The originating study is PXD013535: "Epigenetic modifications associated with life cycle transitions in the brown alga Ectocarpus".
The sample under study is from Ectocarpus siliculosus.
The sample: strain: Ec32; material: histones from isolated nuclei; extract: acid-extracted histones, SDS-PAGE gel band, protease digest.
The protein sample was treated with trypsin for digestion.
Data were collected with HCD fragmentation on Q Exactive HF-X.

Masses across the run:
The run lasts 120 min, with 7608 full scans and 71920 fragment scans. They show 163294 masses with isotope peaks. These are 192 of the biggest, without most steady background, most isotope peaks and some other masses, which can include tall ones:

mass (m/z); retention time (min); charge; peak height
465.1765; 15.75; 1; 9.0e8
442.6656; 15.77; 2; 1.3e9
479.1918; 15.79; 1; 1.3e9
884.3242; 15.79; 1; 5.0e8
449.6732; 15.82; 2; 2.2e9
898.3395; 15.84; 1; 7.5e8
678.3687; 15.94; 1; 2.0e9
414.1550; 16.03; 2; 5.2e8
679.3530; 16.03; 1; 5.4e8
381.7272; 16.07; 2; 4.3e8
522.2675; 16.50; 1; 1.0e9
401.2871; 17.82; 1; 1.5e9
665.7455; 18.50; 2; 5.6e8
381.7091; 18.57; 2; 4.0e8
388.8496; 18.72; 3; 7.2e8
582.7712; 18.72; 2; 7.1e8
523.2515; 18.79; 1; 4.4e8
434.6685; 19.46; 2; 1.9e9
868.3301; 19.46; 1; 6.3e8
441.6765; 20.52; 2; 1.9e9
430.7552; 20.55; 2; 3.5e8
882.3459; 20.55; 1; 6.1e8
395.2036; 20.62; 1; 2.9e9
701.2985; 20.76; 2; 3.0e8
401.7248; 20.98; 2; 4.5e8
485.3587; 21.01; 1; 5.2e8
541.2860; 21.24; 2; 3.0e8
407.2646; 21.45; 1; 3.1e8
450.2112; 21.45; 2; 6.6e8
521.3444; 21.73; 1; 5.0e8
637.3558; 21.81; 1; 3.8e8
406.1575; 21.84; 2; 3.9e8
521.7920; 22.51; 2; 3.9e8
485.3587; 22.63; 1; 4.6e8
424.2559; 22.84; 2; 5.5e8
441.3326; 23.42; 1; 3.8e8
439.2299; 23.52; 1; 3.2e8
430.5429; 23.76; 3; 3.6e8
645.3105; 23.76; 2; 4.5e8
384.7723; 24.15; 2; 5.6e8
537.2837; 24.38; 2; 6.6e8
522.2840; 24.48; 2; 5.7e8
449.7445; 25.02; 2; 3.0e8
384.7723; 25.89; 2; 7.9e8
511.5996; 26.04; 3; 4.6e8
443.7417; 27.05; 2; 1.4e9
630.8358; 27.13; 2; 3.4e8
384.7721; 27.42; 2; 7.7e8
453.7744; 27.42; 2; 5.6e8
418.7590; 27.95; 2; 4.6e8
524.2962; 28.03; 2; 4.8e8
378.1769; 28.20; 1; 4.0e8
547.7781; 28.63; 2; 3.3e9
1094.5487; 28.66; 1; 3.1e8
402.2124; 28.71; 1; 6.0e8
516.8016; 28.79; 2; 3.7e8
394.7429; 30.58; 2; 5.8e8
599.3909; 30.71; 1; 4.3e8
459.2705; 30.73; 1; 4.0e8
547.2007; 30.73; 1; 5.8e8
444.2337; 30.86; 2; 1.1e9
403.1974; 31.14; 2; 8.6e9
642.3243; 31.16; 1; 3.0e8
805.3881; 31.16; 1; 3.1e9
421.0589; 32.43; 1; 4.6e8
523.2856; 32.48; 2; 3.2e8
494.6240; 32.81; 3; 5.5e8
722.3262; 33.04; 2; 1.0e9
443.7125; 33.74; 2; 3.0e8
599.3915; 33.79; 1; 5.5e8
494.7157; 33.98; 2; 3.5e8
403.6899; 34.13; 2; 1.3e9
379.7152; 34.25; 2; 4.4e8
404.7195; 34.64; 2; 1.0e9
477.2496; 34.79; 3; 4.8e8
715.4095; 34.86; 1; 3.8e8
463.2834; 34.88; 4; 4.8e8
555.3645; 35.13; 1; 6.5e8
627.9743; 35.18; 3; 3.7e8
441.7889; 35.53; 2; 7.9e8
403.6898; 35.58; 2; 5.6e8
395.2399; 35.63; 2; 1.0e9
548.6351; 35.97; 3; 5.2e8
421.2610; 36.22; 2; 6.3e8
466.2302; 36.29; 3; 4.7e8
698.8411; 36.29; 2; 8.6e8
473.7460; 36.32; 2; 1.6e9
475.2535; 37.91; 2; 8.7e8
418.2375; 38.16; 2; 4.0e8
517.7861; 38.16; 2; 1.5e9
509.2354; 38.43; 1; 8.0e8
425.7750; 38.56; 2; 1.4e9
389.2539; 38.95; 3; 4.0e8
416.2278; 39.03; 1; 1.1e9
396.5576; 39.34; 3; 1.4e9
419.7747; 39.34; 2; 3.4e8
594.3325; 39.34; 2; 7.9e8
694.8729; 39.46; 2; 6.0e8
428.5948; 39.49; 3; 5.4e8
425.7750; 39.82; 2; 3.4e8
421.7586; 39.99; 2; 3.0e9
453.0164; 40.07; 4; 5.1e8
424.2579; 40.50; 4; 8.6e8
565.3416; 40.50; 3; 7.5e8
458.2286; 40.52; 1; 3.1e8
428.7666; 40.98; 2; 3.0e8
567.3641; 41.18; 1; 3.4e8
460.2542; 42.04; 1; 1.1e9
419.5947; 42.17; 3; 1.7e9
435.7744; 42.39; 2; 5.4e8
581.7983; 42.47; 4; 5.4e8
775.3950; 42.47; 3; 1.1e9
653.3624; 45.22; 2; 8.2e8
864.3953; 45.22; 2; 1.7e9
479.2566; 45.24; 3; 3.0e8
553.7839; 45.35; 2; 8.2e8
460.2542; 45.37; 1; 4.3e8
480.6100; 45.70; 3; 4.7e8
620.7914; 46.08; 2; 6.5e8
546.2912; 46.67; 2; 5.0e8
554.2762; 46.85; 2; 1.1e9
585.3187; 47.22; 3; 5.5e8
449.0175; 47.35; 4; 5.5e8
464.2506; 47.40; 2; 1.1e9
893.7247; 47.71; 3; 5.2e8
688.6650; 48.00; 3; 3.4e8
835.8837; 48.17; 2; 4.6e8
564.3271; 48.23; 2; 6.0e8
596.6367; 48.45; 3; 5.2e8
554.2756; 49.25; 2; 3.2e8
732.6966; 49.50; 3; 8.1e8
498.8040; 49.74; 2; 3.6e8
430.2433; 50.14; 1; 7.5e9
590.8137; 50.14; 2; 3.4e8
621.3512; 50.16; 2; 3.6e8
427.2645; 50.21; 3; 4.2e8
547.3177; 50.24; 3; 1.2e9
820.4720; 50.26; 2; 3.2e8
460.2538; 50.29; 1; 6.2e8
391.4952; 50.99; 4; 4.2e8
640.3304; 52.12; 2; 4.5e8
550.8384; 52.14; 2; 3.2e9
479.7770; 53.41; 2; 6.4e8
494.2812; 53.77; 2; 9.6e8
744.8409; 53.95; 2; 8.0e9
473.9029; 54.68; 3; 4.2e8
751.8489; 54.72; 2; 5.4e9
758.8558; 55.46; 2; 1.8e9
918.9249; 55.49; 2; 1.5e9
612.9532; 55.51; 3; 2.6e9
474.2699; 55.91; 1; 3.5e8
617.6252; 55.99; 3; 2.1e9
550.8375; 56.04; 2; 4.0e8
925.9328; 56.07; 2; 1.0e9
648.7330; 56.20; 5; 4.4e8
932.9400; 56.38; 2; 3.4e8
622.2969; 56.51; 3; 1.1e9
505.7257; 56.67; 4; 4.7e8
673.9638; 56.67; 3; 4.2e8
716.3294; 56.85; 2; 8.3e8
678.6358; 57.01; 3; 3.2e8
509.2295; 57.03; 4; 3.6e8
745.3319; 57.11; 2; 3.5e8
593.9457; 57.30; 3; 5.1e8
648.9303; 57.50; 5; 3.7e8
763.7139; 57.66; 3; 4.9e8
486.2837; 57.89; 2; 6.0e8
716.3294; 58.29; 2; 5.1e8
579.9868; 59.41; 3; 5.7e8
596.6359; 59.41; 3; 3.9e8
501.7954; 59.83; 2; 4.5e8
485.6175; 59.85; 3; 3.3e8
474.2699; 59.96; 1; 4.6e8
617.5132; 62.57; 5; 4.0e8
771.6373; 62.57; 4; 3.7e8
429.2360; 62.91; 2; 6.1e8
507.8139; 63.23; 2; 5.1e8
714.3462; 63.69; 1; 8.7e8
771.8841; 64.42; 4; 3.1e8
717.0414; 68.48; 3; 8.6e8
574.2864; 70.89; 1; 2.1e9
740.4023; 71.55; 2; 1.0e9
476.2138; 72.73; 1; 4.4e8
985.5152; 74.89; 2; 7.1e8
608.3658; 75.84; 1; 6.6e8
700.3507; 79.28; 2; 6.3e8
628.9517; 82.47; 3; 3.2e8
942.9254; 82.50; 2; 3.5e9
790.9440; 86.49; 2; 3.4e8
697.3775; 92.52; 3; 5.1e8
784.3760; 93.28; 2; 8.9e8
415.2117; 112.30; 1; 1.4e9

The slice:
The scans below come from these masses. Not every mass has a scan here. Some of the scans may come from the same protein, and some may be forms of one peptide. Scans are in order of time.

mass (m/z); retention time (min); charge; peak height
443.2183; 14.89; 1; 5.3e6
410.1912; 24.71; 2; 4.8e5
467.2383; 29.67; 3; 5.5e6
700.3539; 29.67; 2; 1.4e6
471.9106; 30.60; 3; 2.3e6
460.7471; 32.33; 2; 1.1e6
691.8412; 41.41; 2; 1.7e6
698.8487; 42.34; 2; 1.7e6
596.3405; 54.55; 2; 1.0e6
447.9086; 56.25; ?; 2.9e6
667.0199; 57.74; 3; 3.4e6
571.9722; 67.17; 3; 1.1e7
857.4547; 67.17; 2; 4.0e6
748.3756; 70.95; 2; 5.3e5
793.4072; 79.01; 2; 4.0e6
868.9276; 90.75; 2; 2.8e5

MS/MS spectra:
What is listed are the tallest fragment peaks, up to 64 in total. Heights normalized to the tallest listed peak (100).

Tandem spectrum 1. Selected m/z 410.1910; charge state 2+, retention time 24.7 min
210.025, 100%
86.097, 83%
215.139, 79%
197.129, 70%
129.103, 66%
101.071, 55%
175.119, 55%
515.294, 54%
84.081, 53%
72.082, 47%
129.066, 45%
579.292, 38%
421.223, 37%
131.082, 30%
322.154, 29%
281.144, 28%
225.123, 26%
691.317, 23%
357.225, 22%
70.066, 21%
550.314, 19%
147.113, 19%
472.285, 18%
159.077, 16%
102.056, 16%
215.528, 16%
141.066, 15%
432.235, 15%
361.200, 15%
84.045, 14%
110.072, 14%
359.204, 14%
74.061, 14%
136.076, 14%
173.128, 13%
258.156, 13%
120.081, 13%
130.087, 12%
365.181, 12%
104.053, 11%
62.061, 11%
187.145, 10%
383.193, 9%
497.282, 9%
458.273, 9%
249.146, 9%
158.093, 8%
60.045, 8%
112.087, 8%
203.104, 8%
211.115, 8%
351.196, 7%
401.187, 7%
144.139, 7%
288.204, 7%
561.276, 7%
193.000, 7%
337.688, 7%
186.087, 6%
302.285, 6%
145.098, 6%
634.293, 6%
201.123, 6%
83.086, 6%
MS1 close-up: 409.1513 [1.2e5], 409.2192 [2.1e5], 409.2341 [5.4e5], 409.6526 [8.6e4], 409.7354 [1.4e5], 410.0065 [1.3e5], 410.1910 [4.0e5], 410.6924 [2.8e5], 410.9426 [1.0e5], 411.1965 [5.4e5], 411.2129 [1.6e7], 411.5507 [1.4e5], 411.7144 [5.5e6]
Plausible peptides:
- GAGSDAWR, 95%
From: Uncharacterized protein (Esi_0120_0075, D7FII8)
Fragment matches: 101.071: a2, 175.119: y1, 129.066: b2, 691.317: y6, 432.235: y3, 361.200: y2, 158.093: a3, 60.045: imm. S, 112.087: imm. R-NH3, 401.187: p-H2O(2+), 186.087: b3, 634.293: y5

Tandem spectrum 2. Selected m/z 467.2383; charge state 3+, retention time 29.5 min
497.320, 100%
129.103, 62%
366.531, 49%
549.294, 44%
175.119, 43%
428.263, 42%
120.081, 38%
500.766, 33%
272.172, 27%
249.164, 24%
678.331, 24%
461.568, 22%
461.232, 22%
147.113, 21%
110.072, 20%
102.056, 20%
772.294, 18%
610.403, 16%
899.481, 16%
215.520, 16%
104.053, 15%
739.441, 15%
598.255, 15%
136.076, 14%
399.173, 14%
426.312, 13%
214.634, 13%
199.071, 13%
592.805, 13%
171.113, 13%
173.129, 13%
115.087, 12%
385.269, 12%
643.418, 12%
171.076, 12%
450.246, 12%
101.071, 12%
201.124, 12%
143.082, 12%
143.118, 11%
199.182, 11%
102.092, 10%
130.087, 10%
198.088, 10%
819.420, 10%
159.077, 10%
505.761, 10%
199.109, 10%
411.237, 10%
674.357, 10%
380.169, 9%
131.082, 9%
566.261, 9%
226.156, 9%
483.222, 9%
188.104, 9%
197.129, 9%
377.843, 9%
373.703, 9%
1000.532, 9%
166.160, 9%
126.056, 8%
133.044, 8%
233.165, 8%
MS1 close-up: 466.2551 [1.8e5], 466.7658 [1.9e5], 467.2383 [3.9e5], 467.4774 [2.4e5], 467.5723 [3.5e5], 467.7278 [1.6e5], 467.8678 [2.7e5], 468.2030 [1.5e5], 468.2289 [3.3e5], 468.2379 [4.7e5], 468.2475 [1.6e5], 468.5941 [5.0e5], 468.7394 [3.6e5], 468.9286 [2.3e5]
Plausible peptides:
- QSSPTC(+57.02)ELPKPR, 99%
From: Uncharacterized protein (Esi_0387_0026, D7FZS9)
Fragment matches: 497.320: y4, 366.531: y9(3+), 549.294: y9(2+), 175.119: y1, 500.766: y8(2+), 272.172: y2, 249.164: y4(2+), 461.568: p-NH3(3+), 461.232: p-H2O(3+), 102.056: imm. E, 772.294: b7-H2O, 610.403: y5, 899.481: y7, 739.441: y6, 199.071: b2-NH3, 592.805: y10(2+), 171.113: int PT-CO, 450.246: y7(2+), 101.071: a1, 198.088: b2-H2O, 199.109: int PT, 226.156: int PK, 483.222: b5-H2O, 188.104: a2, 1000.532: y8, 133.044: imm. C(cam)

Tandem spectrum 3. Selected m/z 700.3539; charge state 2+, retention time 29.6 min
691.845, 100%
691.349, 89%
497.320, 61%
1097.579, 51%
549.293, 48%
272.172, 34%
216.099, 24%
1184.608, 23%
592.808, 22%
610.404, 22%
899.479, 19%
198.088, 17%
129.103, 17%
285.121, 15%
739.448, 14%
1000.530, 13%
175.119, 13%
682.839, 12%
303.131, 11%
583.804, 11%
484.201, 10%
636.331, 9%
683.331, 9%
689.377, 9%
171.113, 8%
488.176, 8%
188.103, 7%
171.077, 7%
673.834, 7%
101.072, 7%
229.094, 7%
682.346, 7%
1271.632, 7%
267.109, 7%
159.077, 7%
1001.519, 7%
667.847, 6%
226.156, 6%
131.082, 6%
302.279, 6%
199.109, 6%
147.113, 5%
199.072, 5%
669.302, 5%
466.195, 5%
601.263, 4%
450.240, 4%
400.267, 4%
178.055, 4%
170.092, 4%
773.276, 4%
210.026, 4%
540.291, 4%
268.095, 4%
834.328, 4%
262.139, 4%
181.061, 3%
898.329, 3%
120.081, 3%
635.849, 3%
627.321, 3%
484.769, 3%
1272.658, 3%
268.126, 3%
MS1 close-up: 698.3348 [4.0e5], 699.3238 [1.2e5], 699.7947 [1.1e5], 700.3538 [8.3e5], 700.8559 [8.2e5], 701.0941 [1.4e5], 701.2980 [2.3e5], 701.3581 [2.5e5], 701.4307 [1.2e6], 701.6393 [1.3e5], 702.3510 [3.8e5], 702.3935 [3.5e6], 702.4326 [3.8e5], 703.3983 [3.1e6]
Same neutral mass as scan 2, at another charge and at about the same time. Recurring here: scan 2's y4, y5, y6, y7, y7(2+), y8, y9(2+) and y10(2+).
Plausible peptides:
- QSSPTC(+57.02)ELPKPR, 99%
From: Uncharacterized protein (Esi_0387_0026, D7FZS9)
Fragment matches: 691.845: p-NH3(2+), 691.349: p-H2O(2+), 497.320: y4, 1097.579: y9, 549.293: y9(2+), 272.172: y2, 216.099: b2, 1184.608: y10, 592.808: y10(2+), 610.404: y5, 899.479: y7, 198.088: b2-H2O, 285.121: b3-H2O, 739.448: y6, 1000.530: y8, 175.119: y1, 303.131: b3, 583.804: y10-H2O(2+), 484.201: b5-NH3, 636.331: y11(2+), 171.113: int PT-CO, 188.103: a2, 101.072: a1, 1271.632: y11, 226.156: int PK, 199.109: int PT, 199.072: b2-NH3, 601.263: int PTC(+57.02)EL, 450.240: y7(2+), 400.267: y3, 773.276: b7-NH3, 540.291: y9-H2O(2+), 627.321: y11-H2O(2+)

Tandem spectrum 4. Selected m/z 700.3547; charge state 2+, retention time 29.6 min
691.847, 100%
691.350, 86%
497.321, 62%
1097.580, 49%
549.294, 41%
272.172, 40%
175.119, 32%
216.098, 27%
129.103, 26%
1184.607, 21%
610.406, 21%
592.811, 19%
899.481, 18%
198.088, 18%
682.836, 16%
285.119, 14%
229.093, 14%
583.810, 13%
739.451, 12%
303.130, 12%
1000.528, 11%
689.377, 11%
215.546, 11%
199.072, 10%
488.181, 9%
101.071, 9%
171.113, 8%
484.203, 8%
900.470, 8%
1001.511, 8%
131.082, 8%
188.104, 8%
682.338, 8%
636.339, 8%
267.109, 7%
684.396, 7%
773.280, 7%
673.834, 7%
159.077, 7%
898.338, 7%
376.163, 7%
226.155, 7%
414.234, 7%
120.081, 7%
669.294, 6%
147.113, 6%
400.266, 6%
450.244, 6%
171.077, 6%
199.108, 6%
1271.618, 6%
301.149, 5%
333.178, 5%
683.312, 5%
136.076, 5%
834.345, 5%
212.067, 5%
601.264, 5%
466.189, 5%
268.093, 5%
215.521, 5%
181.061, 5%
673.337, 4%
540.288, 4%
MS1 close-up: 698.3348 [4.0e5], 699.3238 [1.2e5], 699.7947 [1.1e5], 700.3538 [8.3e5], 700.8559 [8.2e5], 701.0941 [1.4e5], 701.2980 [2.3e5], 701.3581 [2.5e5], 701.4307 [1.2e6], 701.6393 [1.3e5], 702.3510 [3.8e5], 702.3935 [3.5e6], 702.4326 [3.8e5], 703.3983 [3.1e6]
The same precursor as scan 3 and at about the same time. The peaks in common include that scan's y6, y7, y7(2+), y8, y9, y9(2+), y10 and y10(2+).
Plausible peptides:
- QSSPTC(+57.02)ELPKPR, 99%
From: Uncharacterized protein (Esi_0387_0026, D7FZS9)
Fragment matches: 691.847: p-NH3(2+), 691.350: p-H2O(2+), 497.321: y4, 1097.580: y9, 549.294: y9(2+), 272.172: y2, 175.119: y1, 216.098: b2, 1184.607: y10, 610.406: y5, 592.811: y10(2+), 899.481: y7, 198.088: b2-H2O, 285.119: b3-H2O, 583.810: y10-H2O(2+), 739.451: y6, 303.130: b3, 1000.528: y8, 199.072: b2-NH3, 488.181: int PTC(+57.02)E, 101.071: a1, 171.113: int PT-CO, 484.203: b5-NH3, 188.104: a2, 773.280: b7-NH3, 226.155: int PK, 400.266: y3, 450.244: y7(2+), 199.108: int PT, 601.264: int PTC(+57.02)EL, 540.288: y9-H2O(2+)

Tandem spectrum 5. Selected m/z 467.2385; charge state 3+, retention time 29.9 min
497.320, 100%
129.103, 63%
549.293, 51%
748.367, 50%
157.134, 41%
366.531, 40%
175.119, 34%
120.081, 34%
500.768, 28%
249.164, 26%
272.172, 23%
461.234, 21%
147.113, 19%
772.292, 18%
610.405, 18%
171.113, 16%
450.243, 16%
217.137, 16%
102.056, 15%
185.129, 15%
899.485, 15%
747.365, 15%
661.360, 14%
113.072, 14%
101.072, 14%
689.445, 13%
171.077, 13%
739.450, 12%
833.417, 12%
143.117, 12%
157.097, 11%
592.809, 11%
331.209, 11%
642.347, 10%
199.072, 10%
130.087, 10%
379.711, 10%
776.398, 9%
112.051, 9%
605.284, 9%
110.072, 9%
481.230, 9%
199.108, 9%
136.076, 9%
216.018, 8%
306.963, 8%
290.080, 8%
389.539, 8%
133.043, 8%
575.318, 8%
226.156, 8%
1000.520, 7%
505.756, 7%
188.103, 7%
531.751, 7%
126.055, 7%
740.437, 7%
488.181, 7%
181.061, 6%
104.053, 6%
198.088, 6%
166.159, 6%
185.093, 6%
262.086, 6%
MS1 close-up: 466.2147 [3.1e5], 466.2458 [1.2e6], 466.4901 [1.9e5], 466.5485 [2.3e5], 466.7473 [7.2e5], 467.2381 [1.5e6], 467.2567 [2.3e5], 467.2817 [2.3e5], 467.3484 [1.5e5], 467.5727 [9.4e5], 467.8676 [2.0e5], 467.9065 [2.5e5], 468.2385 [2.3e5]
The same neutral mass as scan 3, in a different charge state and at about the same time. The peaks in common include scan 3's y4, y5, y6, y7, y7(2+), y8, y9(2+) and y10(2+).
Plausible peptides:
- QSSPTC(+57.02)ELPKPR, 99%
From: Uncharacterized protein (Esi_0387_0026, D7FZS9)
Fragment matches: 497.320: y4, 549.293: y9(2+), 366.531: y9(3+), 175.119: y1, 500.768: y8(2+), 249.164: y4(2+), 272.172: y2, 461.234: p-H2O(3+), 772.292: b7-H2O, 610.405: y5, 450.243: y7(2+), 102.056: imm. E, 899.485: y7, 101.072: a1, 739.450: y6, 592.809: y10(2+), 199.072: b2-NH3, 133.043: imm. C(cam), 1000.520: y8, 188.103: a2, 488.181: int PTC(+57.02)E, 198.088: b2-H2O

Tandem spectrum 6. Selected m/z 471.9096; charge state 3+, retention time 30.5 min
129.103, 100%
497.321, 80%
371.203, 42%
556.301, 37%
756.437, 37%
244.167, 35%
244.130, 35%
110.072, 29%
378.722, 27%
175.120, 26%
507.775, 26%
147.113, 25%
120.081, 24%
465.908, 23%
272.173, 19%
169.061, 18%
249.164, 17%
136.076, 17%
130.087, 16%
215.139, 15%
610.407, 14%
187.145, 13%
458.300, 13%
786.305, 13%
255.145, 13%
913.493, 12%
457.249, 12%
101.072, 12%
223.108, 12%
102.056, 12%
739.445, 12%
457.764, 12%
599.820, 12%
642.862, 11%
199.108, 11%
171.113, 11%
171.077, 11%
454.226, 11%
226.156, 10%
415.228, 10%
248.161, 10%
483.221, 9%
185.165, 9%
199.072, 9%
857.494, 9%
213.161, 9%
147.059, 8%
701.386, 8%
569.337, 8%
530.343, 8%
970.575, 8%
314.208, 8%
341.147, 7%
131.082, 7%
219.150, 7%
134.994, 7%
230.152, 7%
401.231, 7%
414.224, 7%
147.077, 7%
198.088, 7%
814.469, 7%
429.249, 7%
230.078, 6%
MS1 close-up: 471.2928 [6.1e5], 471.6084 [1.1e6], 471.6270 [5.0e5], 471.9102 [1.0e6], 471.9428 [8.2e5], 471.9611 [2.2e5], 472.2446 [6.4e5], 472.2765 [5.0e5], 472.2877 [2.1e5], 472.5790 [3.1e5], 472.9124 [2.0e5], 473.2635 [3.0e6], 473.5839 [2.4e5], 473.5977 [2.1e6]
Against scan 4, this peptide measures about 14.01 Da heavier. Shared peaks include scan 4's y1, y2, y4 and y5. Moved by the same mass, divided by the ion's charge: that scan's y7 to 913.493, y7(2+) to 457.249, y9(2+) to 556.301, y10(2+) to 599.820.
Plausible peptides:
- QSSPTC(+57.02)E(+14.02)LPKPR, 95%
From: Uncharacterized protein (Esi_0387_0026, D7FZS9)
Fragment matches: 497.321: y4, 371.203: y9(3+), 556.301: y9(2+), 175.120: y1, 507.775: y8(2+), 465.908: p-H2O(3+), 272.173: y2, 249.164: y4(2+), 610.407: y5, 786.305: b7-H2O, 255.145: y2-NH3, 913.493: y7, 457.249: y7(2+), 101.072: a1, 599.820: y10(2+), 483.221: b5-H2O, 199.072: b2-NH3, 198.088: b2-H2O

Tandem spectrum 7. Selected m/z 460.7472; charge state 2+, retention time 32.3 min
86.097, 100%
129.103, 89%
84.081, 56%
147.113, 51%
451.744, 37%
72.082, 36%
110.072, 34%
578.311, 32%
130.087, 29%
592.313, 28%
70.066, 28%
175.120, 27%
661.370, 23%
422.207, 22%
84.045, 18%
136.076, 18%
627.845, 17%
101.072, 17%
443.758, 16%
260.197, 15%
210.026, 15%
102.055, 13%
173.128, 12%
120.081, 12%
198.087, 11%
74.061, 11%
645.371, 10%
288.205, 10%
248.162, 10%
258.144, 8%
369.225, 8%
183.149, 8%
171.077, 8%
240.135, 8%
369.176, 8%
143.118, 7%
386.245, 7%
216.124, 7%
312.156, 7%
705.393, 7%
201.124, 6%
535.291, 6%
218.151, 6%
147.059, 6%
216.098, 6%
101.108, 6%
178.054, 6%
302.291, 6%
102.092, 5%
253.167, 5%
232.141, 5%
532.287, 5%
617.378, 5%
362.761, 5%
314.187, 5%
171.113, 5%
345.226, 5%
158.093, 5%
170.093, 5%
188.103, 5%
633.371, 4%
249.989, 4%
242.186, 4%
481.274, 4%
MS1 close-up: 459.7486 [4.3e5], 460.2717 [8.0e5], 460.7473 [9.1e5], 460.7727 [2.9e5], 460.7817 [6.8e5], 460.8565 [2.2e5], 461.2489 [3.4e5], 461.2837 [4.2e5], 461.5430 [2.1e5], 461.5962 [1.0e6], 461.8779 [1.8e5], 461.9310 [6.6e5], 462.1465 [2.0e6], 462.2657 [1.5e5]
Plausible peptides:
- QSLGLC(+71.04)TK, 90%
From: Uncharacterized protein (Esi_0387_0026, D7FZS9)
Fragment matches: 86.097: imm. L/I, 129.103: y1-H2O, 84.081: imm. K-NH3, 147.113: y1, 451.744: p-H2O(2+), 130.087: y1-NH3, 592.313: y5, 422.207: y3, 84.045: imm. Q-NH3, 101.072: a1, 198.087: b2-H2O, 74.061: imm. T, 248.162: y2, 258.144: int SLG, 240.135: int SLG-H2O, 369.176: b4-NH3, 312.156: b3-NH3, 705.393: y6, 535.291: y4, 216.098: b2, 101.108: imm. K, 188.103: a2, 481.274: b5-H2O

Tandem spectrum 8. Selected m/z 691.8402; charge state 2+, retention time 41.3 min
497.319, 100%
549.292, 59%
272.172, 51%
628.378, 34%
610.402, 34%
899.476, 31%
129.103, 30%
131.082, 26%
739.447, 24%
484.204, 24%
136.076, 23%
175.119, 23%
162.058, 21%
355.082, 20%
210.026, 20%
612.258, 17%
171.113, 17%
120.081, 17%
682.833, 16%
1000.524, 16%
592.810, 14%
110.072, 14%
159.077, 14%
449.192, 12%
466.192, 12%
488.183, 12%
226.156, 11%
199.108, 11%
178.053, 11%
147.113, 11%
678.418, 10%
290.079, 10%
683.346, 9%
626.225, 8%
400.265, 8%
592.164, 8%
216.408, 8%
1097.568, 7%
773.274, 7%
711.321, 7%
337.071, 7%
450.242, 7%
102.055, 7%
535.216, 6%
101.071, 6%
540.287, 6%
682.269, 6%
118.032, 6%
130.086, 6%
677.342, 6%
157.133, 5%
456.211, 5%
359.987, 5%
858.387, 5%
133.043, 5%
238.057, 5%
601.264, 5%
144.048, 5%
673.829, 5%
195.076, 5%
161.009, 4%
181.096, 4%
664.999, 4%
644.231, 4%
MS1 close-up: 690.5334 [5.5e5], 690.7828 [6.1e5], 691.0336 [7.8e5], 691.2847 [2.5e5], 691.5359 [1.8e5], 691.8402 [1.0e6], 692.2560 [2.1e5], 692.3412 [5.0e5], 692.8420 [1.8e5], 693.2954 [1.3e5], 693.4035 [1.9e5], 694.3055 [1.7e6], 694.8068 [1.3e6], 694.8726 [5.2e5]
Against scan 2, the neutral mass is about 17.03 Da lighter. Recurring here: scan 2's y4, y5, y6, y7, y7(2+), y8, y9(2+) and y10(2+).
Plausible peptides:
- (-17.03)-QSSPTC(+57.02)ELPKPR, 99%
From: Uncharacterized protein (Esi_0387_0026, D7FZS9)
Fragment matches: 497.319: y4, 549.292: y9(2+), 272.172: y2, 610.402: y5, 899.476: y7, 739.447: y6, 484.204: b5, 175.119: y1, 171.113: int PT-CO, 682.833: p-H2O(2+), 1000.524: y8, 592.810: y10(2+), 466.192: b5-H2O, 488.183: int PTC(+57.02)E, 226.156: int PK, 199.108: int PT, 290.079: int C(+57.02)E, 626.225: b6-H2O, 400.265: y3, 1097.568: y9, 773.274: b7, 450.242: y7(2+), 102.055: imm. E, 101.071: imm. Q, 540.287: y9-H2O(2+), 456.211: a5, 133.043: imm. C(cam), 601.264: int PTC(+57.02)EL, 181.096: int PT-H2O, 644.231: b6

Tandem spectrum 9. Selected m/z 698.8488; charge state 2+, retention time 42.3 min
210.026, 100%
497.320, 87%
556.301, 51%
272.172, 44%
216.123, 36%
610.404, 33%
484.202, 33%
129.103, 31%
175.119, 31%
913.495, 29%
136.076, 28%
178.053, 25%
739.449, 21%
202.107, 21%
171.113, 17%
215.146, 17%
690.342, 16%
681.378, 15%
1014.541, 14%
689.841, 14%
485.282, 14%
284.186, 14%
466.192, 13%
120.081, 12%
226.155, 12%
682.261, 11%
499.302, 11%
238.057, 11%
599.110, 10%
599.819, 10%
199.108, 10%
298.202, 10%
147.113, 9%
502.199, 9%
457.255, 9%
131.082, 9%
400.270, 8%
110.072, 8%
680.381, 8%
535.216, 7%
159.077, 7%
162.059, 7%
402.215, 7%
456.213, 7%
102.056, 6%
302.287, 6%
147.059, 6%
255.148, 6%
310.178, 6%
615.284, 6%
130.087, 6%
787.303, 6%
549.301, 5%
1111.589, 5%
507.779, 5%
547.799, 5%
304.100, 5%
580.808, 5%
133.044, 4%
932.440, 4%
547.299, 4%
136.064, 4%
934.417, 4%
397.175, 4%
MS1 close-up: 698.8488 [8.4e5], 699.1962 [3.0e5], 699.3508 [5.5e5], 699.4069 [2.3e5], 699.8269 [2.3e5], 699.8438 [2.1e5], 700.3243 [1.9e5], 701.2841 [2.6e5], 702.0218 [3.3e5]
Against scan 8, this peptide measures about 14.02 Da heavier. Recurring here: scan 8's b5, y1, y2, y3, y4 and y5. Moved by the same mass, divided by the ion's charge: scan 8's b7 to 787.303, y7 to 913.495, y7(2+) to 457.255, y8 to 1014.541, y9 to 1111.589.
Plausible peptides:
- (-17.03)-QSSPTC(+57.02)E(+14.02)LPKPR, 65%
From: Uncharacterized protein (Esi_0387_0026, D7FZS9), if the peptide is right
Fragment matches: 497.320: y4, 556.301: y9(2+), 272.172: y2, 610.404: y5, 484.202: b5, 175.119: y1, 913.495: y7, 171.113: int PT-CO, 690.342: p-NH3(2+), 1014.541: y8, 689.841: p-H2O(2+), 466.192: b5-H2O, 226.155: int PK, 599.819: y10(2+), 199.108: int PT, 502.199: int PTC(+57.02)E(+14.02), 457.255: y7(2+), 400.270: y3, 456.213: a5, 255.148: y2-NH3, 615.284: int PTC(+57.02)E(+14.02)L, 787.303: b7, 1111.589: y9, 507.779: y8(2+), 547.799: y9-H2O(2+) isotope, 133.044: imm. C(cam), 547.299: y9-H2O(2+)

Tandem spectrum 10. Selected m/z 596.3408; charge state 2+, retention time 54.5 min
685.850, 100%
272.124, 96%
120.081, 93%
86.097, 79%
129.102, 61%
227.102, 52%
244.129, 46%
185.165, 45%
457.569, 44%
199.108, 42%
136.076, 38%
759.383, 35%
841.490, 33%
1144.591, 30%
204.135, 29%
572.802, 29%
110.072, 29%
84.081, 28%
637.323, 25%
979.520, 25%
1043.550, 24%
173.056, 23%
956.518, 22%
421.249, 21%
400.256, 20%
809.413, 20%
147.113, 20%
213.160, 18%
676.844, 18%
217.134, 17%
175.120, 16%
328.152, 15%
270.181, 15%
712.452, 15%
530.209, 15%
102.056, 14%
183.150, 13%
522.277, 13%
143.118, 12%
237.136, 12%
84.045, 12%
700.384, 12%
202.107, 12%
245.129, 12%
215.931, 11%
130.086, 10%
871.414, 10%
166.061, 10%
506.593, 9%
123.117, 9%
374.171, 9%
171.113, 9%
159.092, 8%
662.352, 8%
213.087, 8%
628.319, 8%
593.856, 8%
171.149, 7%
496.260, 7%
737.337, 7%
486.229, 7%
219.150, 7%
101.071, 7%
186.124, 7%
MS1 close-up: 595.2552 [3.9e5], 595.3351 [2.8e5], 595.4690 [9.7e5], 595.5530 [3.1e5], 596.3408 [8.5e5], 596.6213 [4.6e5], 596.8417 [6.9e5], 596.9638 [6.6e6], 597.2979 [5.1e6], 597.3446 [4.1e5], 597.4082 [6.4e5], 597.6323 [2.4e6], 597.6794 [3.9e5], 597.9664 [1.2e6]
Plausible peptides:
- LVGIFNATQTK, 99%
From: Uncharacterized protein (Esi_0120_0075, D7FII8)
Fragment matches: 120.081: imm. F, 86.097: imm. L/I, 129.102: y1-H2O, 185.165: a2, 84.081: imm. K-NH3, 979.520: y9, 809.413: y7, 147.113: y1, 213.160: b2, 270.181: b3, 84.045: imm. Q-NH3, 130.086: y1-NH3, 662.352: y6, 101.071: imm. Q

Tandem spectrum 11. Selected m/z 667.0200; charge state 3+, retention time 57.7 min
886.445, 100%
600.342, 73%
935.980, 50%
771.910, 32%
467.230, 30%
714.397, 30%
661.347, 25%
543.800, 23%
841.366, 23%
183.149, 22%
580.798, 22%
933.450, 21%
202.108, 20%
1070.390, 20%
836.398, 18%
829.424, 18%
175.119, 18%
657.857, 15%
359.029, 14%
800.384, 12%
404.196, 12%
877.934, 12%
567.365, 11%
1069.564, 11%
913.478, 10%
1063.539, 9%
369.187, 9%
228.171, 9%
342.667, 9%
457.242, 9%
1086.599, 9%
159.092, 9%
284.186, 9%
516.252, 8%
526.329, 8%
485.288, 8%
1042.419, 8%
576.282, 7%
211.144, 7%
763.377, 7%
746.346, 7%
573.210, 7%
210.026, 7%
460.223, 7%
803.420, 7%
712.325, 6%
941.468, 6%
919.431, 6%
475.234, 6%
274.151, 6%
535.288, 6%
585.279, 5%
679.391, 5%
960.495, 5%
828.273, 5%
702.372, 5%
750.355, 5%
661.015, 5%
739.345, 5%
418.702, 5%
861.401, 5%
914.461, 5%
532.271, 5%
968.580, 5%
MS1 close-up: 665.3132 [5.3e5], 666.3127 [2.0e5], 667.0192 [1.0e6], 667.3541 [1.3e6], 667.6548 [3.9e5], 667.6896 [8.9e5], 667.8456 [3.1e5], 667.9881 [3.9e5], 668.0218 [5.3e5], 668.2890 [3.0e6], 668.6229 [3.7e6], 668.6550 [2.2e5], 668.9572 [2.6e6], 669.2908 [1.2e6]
Plausible peptides:
- KVNDDLDIPLLSESRER, 99%
From: Uncharacterized protein (Esi_0083_0067, D7G7I4)
Fragment matches: 886.445: y15(2+), 600.342: y10(2+), 935.980: y16(2+), 771.910: y13(2+), 714.397: y12(2+), 661.347: p-NH3(3+), 543.800: y9(2+), 829.424: y14(2+), 175.119: y1, 657.857: y11(2+), 800.384: b7, 877.934: y15-NH3(2+), 1069.564: y9-NH3, 228.171: b2, 457.242: b4, 1086.599: y9, 211.144: b2-NH3, 763.377: y6, 746.346: y6-NH3, 274.151: y4(2+), 535.288: y9-NH3(2+), 661.015: p-H2O(3+)

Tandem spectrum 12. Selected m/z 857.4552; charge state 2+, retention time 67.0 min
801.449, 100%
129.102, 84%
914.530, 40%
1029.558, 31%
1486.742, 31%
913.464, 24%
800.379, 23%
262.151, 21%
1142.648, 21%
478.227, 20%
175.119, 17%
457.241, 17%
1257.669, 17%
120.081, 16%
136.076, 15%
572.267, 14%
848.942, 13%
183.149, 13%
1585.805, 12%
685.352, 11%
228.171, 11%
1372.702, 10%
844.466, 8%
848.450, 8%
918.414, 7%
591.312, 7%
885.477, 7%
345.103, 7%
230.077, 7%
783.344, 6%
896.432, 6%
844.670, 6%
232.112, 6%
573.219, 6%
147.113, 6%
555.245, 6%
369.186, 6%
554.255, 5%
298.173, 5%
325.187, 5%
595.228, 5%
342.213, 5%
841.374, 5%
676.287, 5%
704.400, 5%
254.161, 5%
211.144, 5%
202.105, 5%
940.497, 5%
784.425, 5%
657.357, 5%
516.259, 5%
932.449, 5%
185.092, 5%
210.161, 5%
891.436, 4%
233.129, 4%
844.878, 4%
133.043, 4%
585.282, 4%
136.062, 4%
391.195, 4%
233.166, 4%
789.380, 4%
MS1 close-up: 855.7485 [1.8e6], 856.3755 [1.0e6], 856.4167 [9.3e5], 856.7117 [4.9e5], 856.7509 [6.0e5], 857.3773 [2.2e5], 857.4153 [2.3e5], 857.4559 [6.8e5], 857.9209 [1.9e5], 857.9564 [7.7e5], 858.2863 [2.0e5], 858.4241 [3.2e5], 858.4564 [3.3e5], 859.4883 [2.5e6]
Against scan 11, this peptide measures about 285.14 Da lighter. The peaks in common include that scan's b2, b4, b7 and y1. Shifted by that mass: scan 11's y6 to 478.227 (y4 here), y9 to 801.449 (y7 here).
Plausible peptides:
- KVNDDLDIPLLSESR, 99%
From: Uncharacterized protein (Esi_0083_0067, D7G7I4)
Fragment matches: 801.449: y7, 914.530: y8, 1029.558: y9, 1486.742: y13, 913.464: b8, 800.379: b7, 262.151: y2, 1142.648: y10, 478.227: y4, 175.119: y1, 457.241: b4, 1257.669: y11, 572.267: b5, 848.942: p-NH3(2+), 1585.805: y14, 685.352: b6, 228.171: b2, 1372.702: y12, 848.450: p-H2O(2+), 591.312: y5, 345.103: int NDD, 230.077: int ND, 783.344: b7-NH3, 896.432: b8-NH3, 555.245: b5-NH3, 554.255: b5-H2O, 325.187: b3-NH3, 342.213: b3, 704.400: y6, 211.144: b2-NH3, 784.425: y7-NH3, 657.357: a6, 210.161: b2-H2O, 391.195: y3

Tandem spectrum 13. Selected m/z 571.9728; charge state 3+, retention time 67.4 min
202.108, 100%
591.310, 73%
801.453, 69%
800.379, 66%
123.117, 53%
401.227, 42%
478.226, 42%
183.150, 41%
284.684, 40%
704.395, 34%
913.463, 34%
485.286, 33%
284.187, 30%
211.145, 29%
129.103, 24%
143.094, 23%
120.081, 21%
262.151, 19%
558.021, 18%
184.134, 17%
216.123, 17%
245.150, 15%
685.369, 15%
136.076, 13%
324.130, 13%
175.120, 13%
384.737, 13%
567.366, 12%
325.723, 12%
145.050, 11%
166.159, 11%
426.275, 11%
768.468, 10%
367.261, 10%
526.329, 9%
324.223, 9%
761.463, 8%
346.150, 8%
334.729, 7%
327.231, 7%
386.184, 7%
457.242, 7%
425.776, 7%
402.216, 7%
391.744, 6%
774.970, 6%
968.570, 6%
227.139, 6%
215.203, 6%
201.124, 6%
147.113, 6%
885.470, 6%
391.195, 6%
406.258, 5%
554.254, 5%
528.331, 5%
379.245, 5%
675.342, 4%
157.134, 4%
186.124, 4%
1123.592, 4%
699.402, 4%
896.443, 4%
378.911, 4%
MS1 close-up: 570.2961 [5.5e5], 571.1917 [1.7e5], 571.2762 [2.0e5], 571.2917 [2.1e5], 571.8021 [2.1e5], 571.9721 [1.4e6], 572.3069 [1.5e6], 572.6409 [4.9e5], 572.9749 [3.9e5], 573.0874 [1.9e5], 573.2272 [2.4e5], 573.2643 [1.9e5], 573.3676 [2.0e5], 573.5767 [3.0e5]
The same neutral mass as scan 12, in a different charge state and at about the same time. Recurring here: that scan's b8, y1, y2, y3, y4, y5, y6 and y7.
Plausible peptides:
- KVNDDLDIPLLSESR, 99%
From: Uncharacterized protein (Esi_0083_0067, D7G7I4)
Fragment matches: 591.310: y5, 801.453: y7, 800.379: b7, 401.227: y7(2+), 478.226: y4, 704.395: y6, 913.463: b8, 211.145: b2-NH3, 262.151: y2, 175.120: y1, 457.242: b4, 885.470: a8, 391.195: y3, 554.254: b5-H2O, 1123.592: b10, 896.443: b8-NH3

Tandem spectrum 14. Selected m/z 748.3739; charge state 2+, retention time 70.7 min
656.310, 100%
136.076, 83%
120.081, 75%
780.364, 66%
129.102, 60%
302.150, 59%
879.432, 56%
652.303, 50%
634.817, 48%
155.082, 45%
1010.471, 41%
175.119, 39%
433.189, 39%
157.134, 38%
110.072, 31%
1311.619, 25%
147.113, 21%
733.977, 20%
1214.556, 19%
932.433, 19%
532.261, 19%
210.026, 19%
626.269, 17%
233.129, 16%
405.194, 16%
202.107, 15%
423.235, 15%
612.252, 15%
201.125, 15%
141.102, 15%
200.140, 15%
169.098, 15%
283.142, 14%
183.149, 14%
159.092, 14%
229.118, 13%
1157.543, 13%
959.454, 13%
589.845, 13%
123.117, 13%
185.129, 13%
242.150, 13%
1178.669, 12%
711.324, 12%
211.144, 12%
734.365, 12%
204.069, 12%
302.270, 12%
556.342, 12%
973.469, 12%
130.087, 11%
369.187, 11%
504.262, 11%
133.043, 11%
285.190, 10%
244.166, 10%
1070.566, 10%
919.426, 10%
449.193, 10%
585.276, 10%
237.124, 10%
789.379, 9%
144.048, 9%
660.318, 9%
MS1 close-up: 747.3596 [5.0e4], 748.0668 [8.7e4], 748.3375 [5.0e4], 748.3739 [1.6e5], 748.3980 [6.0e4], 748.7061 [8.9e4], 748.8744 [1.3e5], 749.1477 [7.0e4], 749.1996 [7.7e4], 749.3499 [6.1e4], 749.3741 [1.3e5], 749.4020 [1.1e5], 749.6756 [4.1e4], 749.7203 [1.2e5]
Plausible peptides:
- AIPGFMVQGGDFTR, 99%
From: peptidylprolyl isomerase (Esi_0065_0096, D7G5J3)
Fragment matches: 656.310: y12(2+), 120.081: imm. F, 780.364: y7, 302.150: int PGF, 879.432: y8, 652.303: y6, 1010.471: y9, 175.119: y1, 433.189: int PGFM, 157.134: a2, 1311.619: y12, 1214.556: y11, 532.261: int PGFMV, 423.235: y3, 1157.543: y10, 185.129: b2, 660.318: int PGFMVQ

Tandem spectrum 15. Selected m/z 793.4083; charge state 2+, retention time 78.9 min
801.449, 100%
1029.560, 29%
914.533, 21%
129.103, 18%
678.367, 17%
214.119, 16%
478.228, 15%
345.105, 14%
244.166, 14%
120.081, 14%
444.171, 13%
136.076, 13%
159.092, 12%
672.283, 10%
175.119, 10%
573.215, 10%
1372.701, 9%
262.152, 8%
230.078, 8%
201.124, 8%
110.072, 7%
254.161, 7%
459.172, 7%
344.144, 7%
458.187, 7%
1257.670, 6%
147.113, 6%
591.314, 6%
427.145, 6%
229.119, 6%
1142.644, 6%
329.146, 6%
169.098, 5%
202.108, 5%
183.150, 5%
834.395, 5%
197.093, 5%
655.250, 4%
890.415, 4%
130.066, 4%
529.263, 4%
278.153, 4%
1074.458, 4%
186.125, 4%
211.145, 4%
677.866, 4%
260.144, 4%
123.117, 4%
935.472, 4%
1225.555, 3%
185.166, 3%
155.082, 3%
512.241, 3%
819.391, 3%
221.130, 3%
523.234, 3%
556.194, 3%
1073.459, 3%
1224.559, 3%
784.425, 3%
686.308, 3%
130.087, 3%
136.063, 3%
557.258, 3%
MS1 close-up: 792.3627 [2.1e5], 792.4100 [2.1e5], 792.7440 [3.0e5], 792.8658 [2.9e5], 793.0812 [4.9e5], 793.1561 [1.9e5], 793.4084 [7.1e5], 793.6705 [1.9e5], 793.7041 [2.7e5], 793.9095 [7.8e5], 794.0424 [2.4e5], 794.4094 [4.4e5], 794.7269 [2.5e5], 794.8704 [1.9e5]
Compared with scan 12, this peptide measures about 128.09 Da lighter. The peaks in common include that scan's y4, y5, y7, y8, y9, y10, y11 and y12. Shifted by that mass: that scan's b3 to 214.119 (b2 here), b4 to 329.146 (b3 here), b5 to 444.171 (b4 here), b6 to 557.258 (b5 here), b7 to 672.283 (b6 here).
Plausible peptides:
- VNDDLDIPLLSESR, 99%
From: Uncharacterized protein (Esi_0083_0067, D7G7I4)
Fragment matches: 801.449: y7, 1029.560: y9, 914.533: y8, 214.119: b2, 478.228: y4, 345.105: int NDD, 444.171: b4, 672.283: b6, 175.119: y1, 1372.701: y12, 262.152: y2, 230.078: int ND, 201.124: int LS, 459.172: int DDLD, 344.144: int DDL, 458.187: int NDDL, 1257.670: y11, 591.314: y5, 427.145: b4-NH3, 229.119: int DL, 1142.644: y10, 329.146: b3, 183.150: int IP-CO, 197.093: b2-NH3, 529.263: a5, 186.125: a2, 211.145: int IP, 784.425: y7-NH3, 557.258: b5

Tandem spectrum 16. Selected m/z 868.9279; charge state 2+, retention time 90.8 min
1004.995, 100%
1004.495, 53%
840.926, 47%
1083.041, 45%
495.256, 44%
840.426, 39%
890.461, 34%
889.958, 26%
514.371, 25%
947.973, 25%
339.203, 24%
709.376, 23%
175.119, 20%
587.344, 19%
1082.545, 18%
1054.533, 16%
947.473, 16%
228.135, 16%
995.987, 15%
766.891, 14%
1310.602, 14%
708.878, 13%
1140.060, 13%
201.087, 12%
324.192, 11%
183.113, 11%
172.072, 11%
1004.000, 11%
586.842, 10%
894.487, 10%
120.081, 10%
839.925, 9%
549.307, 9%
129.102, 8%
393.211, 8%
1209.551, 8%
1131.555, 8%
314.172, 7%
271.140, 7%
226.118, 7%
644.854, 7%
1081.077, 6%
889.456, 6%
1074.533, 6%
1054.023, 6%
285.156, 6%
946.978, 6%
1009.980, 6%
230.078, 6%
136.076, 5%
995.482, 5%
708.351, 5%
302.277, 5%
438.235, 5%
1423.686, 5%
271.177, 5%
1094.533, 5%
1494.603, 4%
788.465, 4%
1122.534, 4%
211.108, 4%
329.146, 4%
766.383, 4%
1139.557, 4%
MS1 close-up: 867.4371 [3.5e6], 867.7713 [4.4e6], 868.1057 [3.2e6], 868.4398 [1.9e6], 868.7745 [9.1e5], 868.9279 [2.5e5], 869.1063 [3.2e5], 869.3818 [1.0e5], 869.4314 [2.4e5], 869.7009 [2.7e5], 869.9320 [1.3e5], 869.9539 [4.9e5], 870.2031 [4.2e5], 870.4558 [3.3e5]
Plausible peptides:
- EALLTDSDALWAEFR, 90%
From: Uncharacterized protein (Esi_0120_0075, D7FII8)
Fragment matches: 175.119: y1, 1310.602: y11, 201.087: b2, 120.081: imm. F, 1209.551: y10, 314.172: b3, 708.351: y5, 1423.686: y12, 1094.533: y9

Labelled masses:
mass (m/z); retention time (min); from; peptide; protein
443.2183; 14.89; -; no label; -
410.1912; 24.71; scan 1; GAGSDAWR; Uncharacterized protein (D7FII8)
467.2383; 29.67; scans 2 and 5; QSSPTC(+57.02)ELPKPR; Uncharacterized protein (D7FZS9)
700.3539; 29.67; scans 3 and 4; QSSPTC(+57.02)ELPKPR; Uncharacterized protein (D7FZS9)
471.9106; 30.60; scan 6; QSSPTC(+57.02)E(+14.02)LPKPR; Uncharacterized protein (D7FZS9)
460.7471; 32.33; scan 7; QSLGLC(+71.04)TK; Uncharacterized protein (D7FZS9)
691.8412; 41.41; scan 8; (-17.03)-QSSPTC(+57.02)ELPKPR; Uncharacterized protein (D7FZS9)
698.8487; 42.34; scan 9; (-17.03)-QSSPTC(+57.02)E(+14.02)LPKPR (uncertain); Uncharacterized protein (D7FZS9), if the peptide is right
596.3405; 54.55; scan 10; LVGIFNATQTK; Uncharacterized protein (D7FII8)
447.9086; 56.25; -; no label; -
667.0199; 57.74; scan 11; KVNDDLDIPLLSESRER; Uncharacterized protein (D7G7I4)
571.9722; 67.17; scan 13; KVNDDLDIPLLSESR; Uncharacterized protein (D7G7I4)
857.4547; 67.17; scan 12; KVNDDLDIPLLSESR; Uncharacterized protein (D7G7I4)
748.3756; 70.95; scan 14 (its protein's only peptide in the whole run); AIPGFMVQGGDFTR; peptidylprolyl isomerase (D7G5J3) (rests on one peptide)
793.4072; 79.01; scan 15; VNDDLDIPLLSESR; Uncharacterized protein (D7G7I4)
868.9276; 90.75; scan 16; EALLTDSDALWAEFR; Uncharacterized protein (D7FII8)

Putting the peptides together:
- Scans 1, 10 and 16: 3 peptides of Uncharacterized protein (Esi_0120_0075, D7FII8). These scans cover residues 10-17, 282-296 and 431-441 of its 621 residues.
- Scans 2, 3, 4, 5, 6, 7 and 8: 2 peptides of Uncharacterized protein (Esi_0387_0026, D7FZS9). These scans cover residues 38-57 of its 66 residues. Scan 9 may belong here too.
- Scans 11, 12, 13 and 15: 3 peptides of Uncharacterized protein (Esi_0083_0067, D7G7I4). These scans cover residues 13-29 of its 168 residues.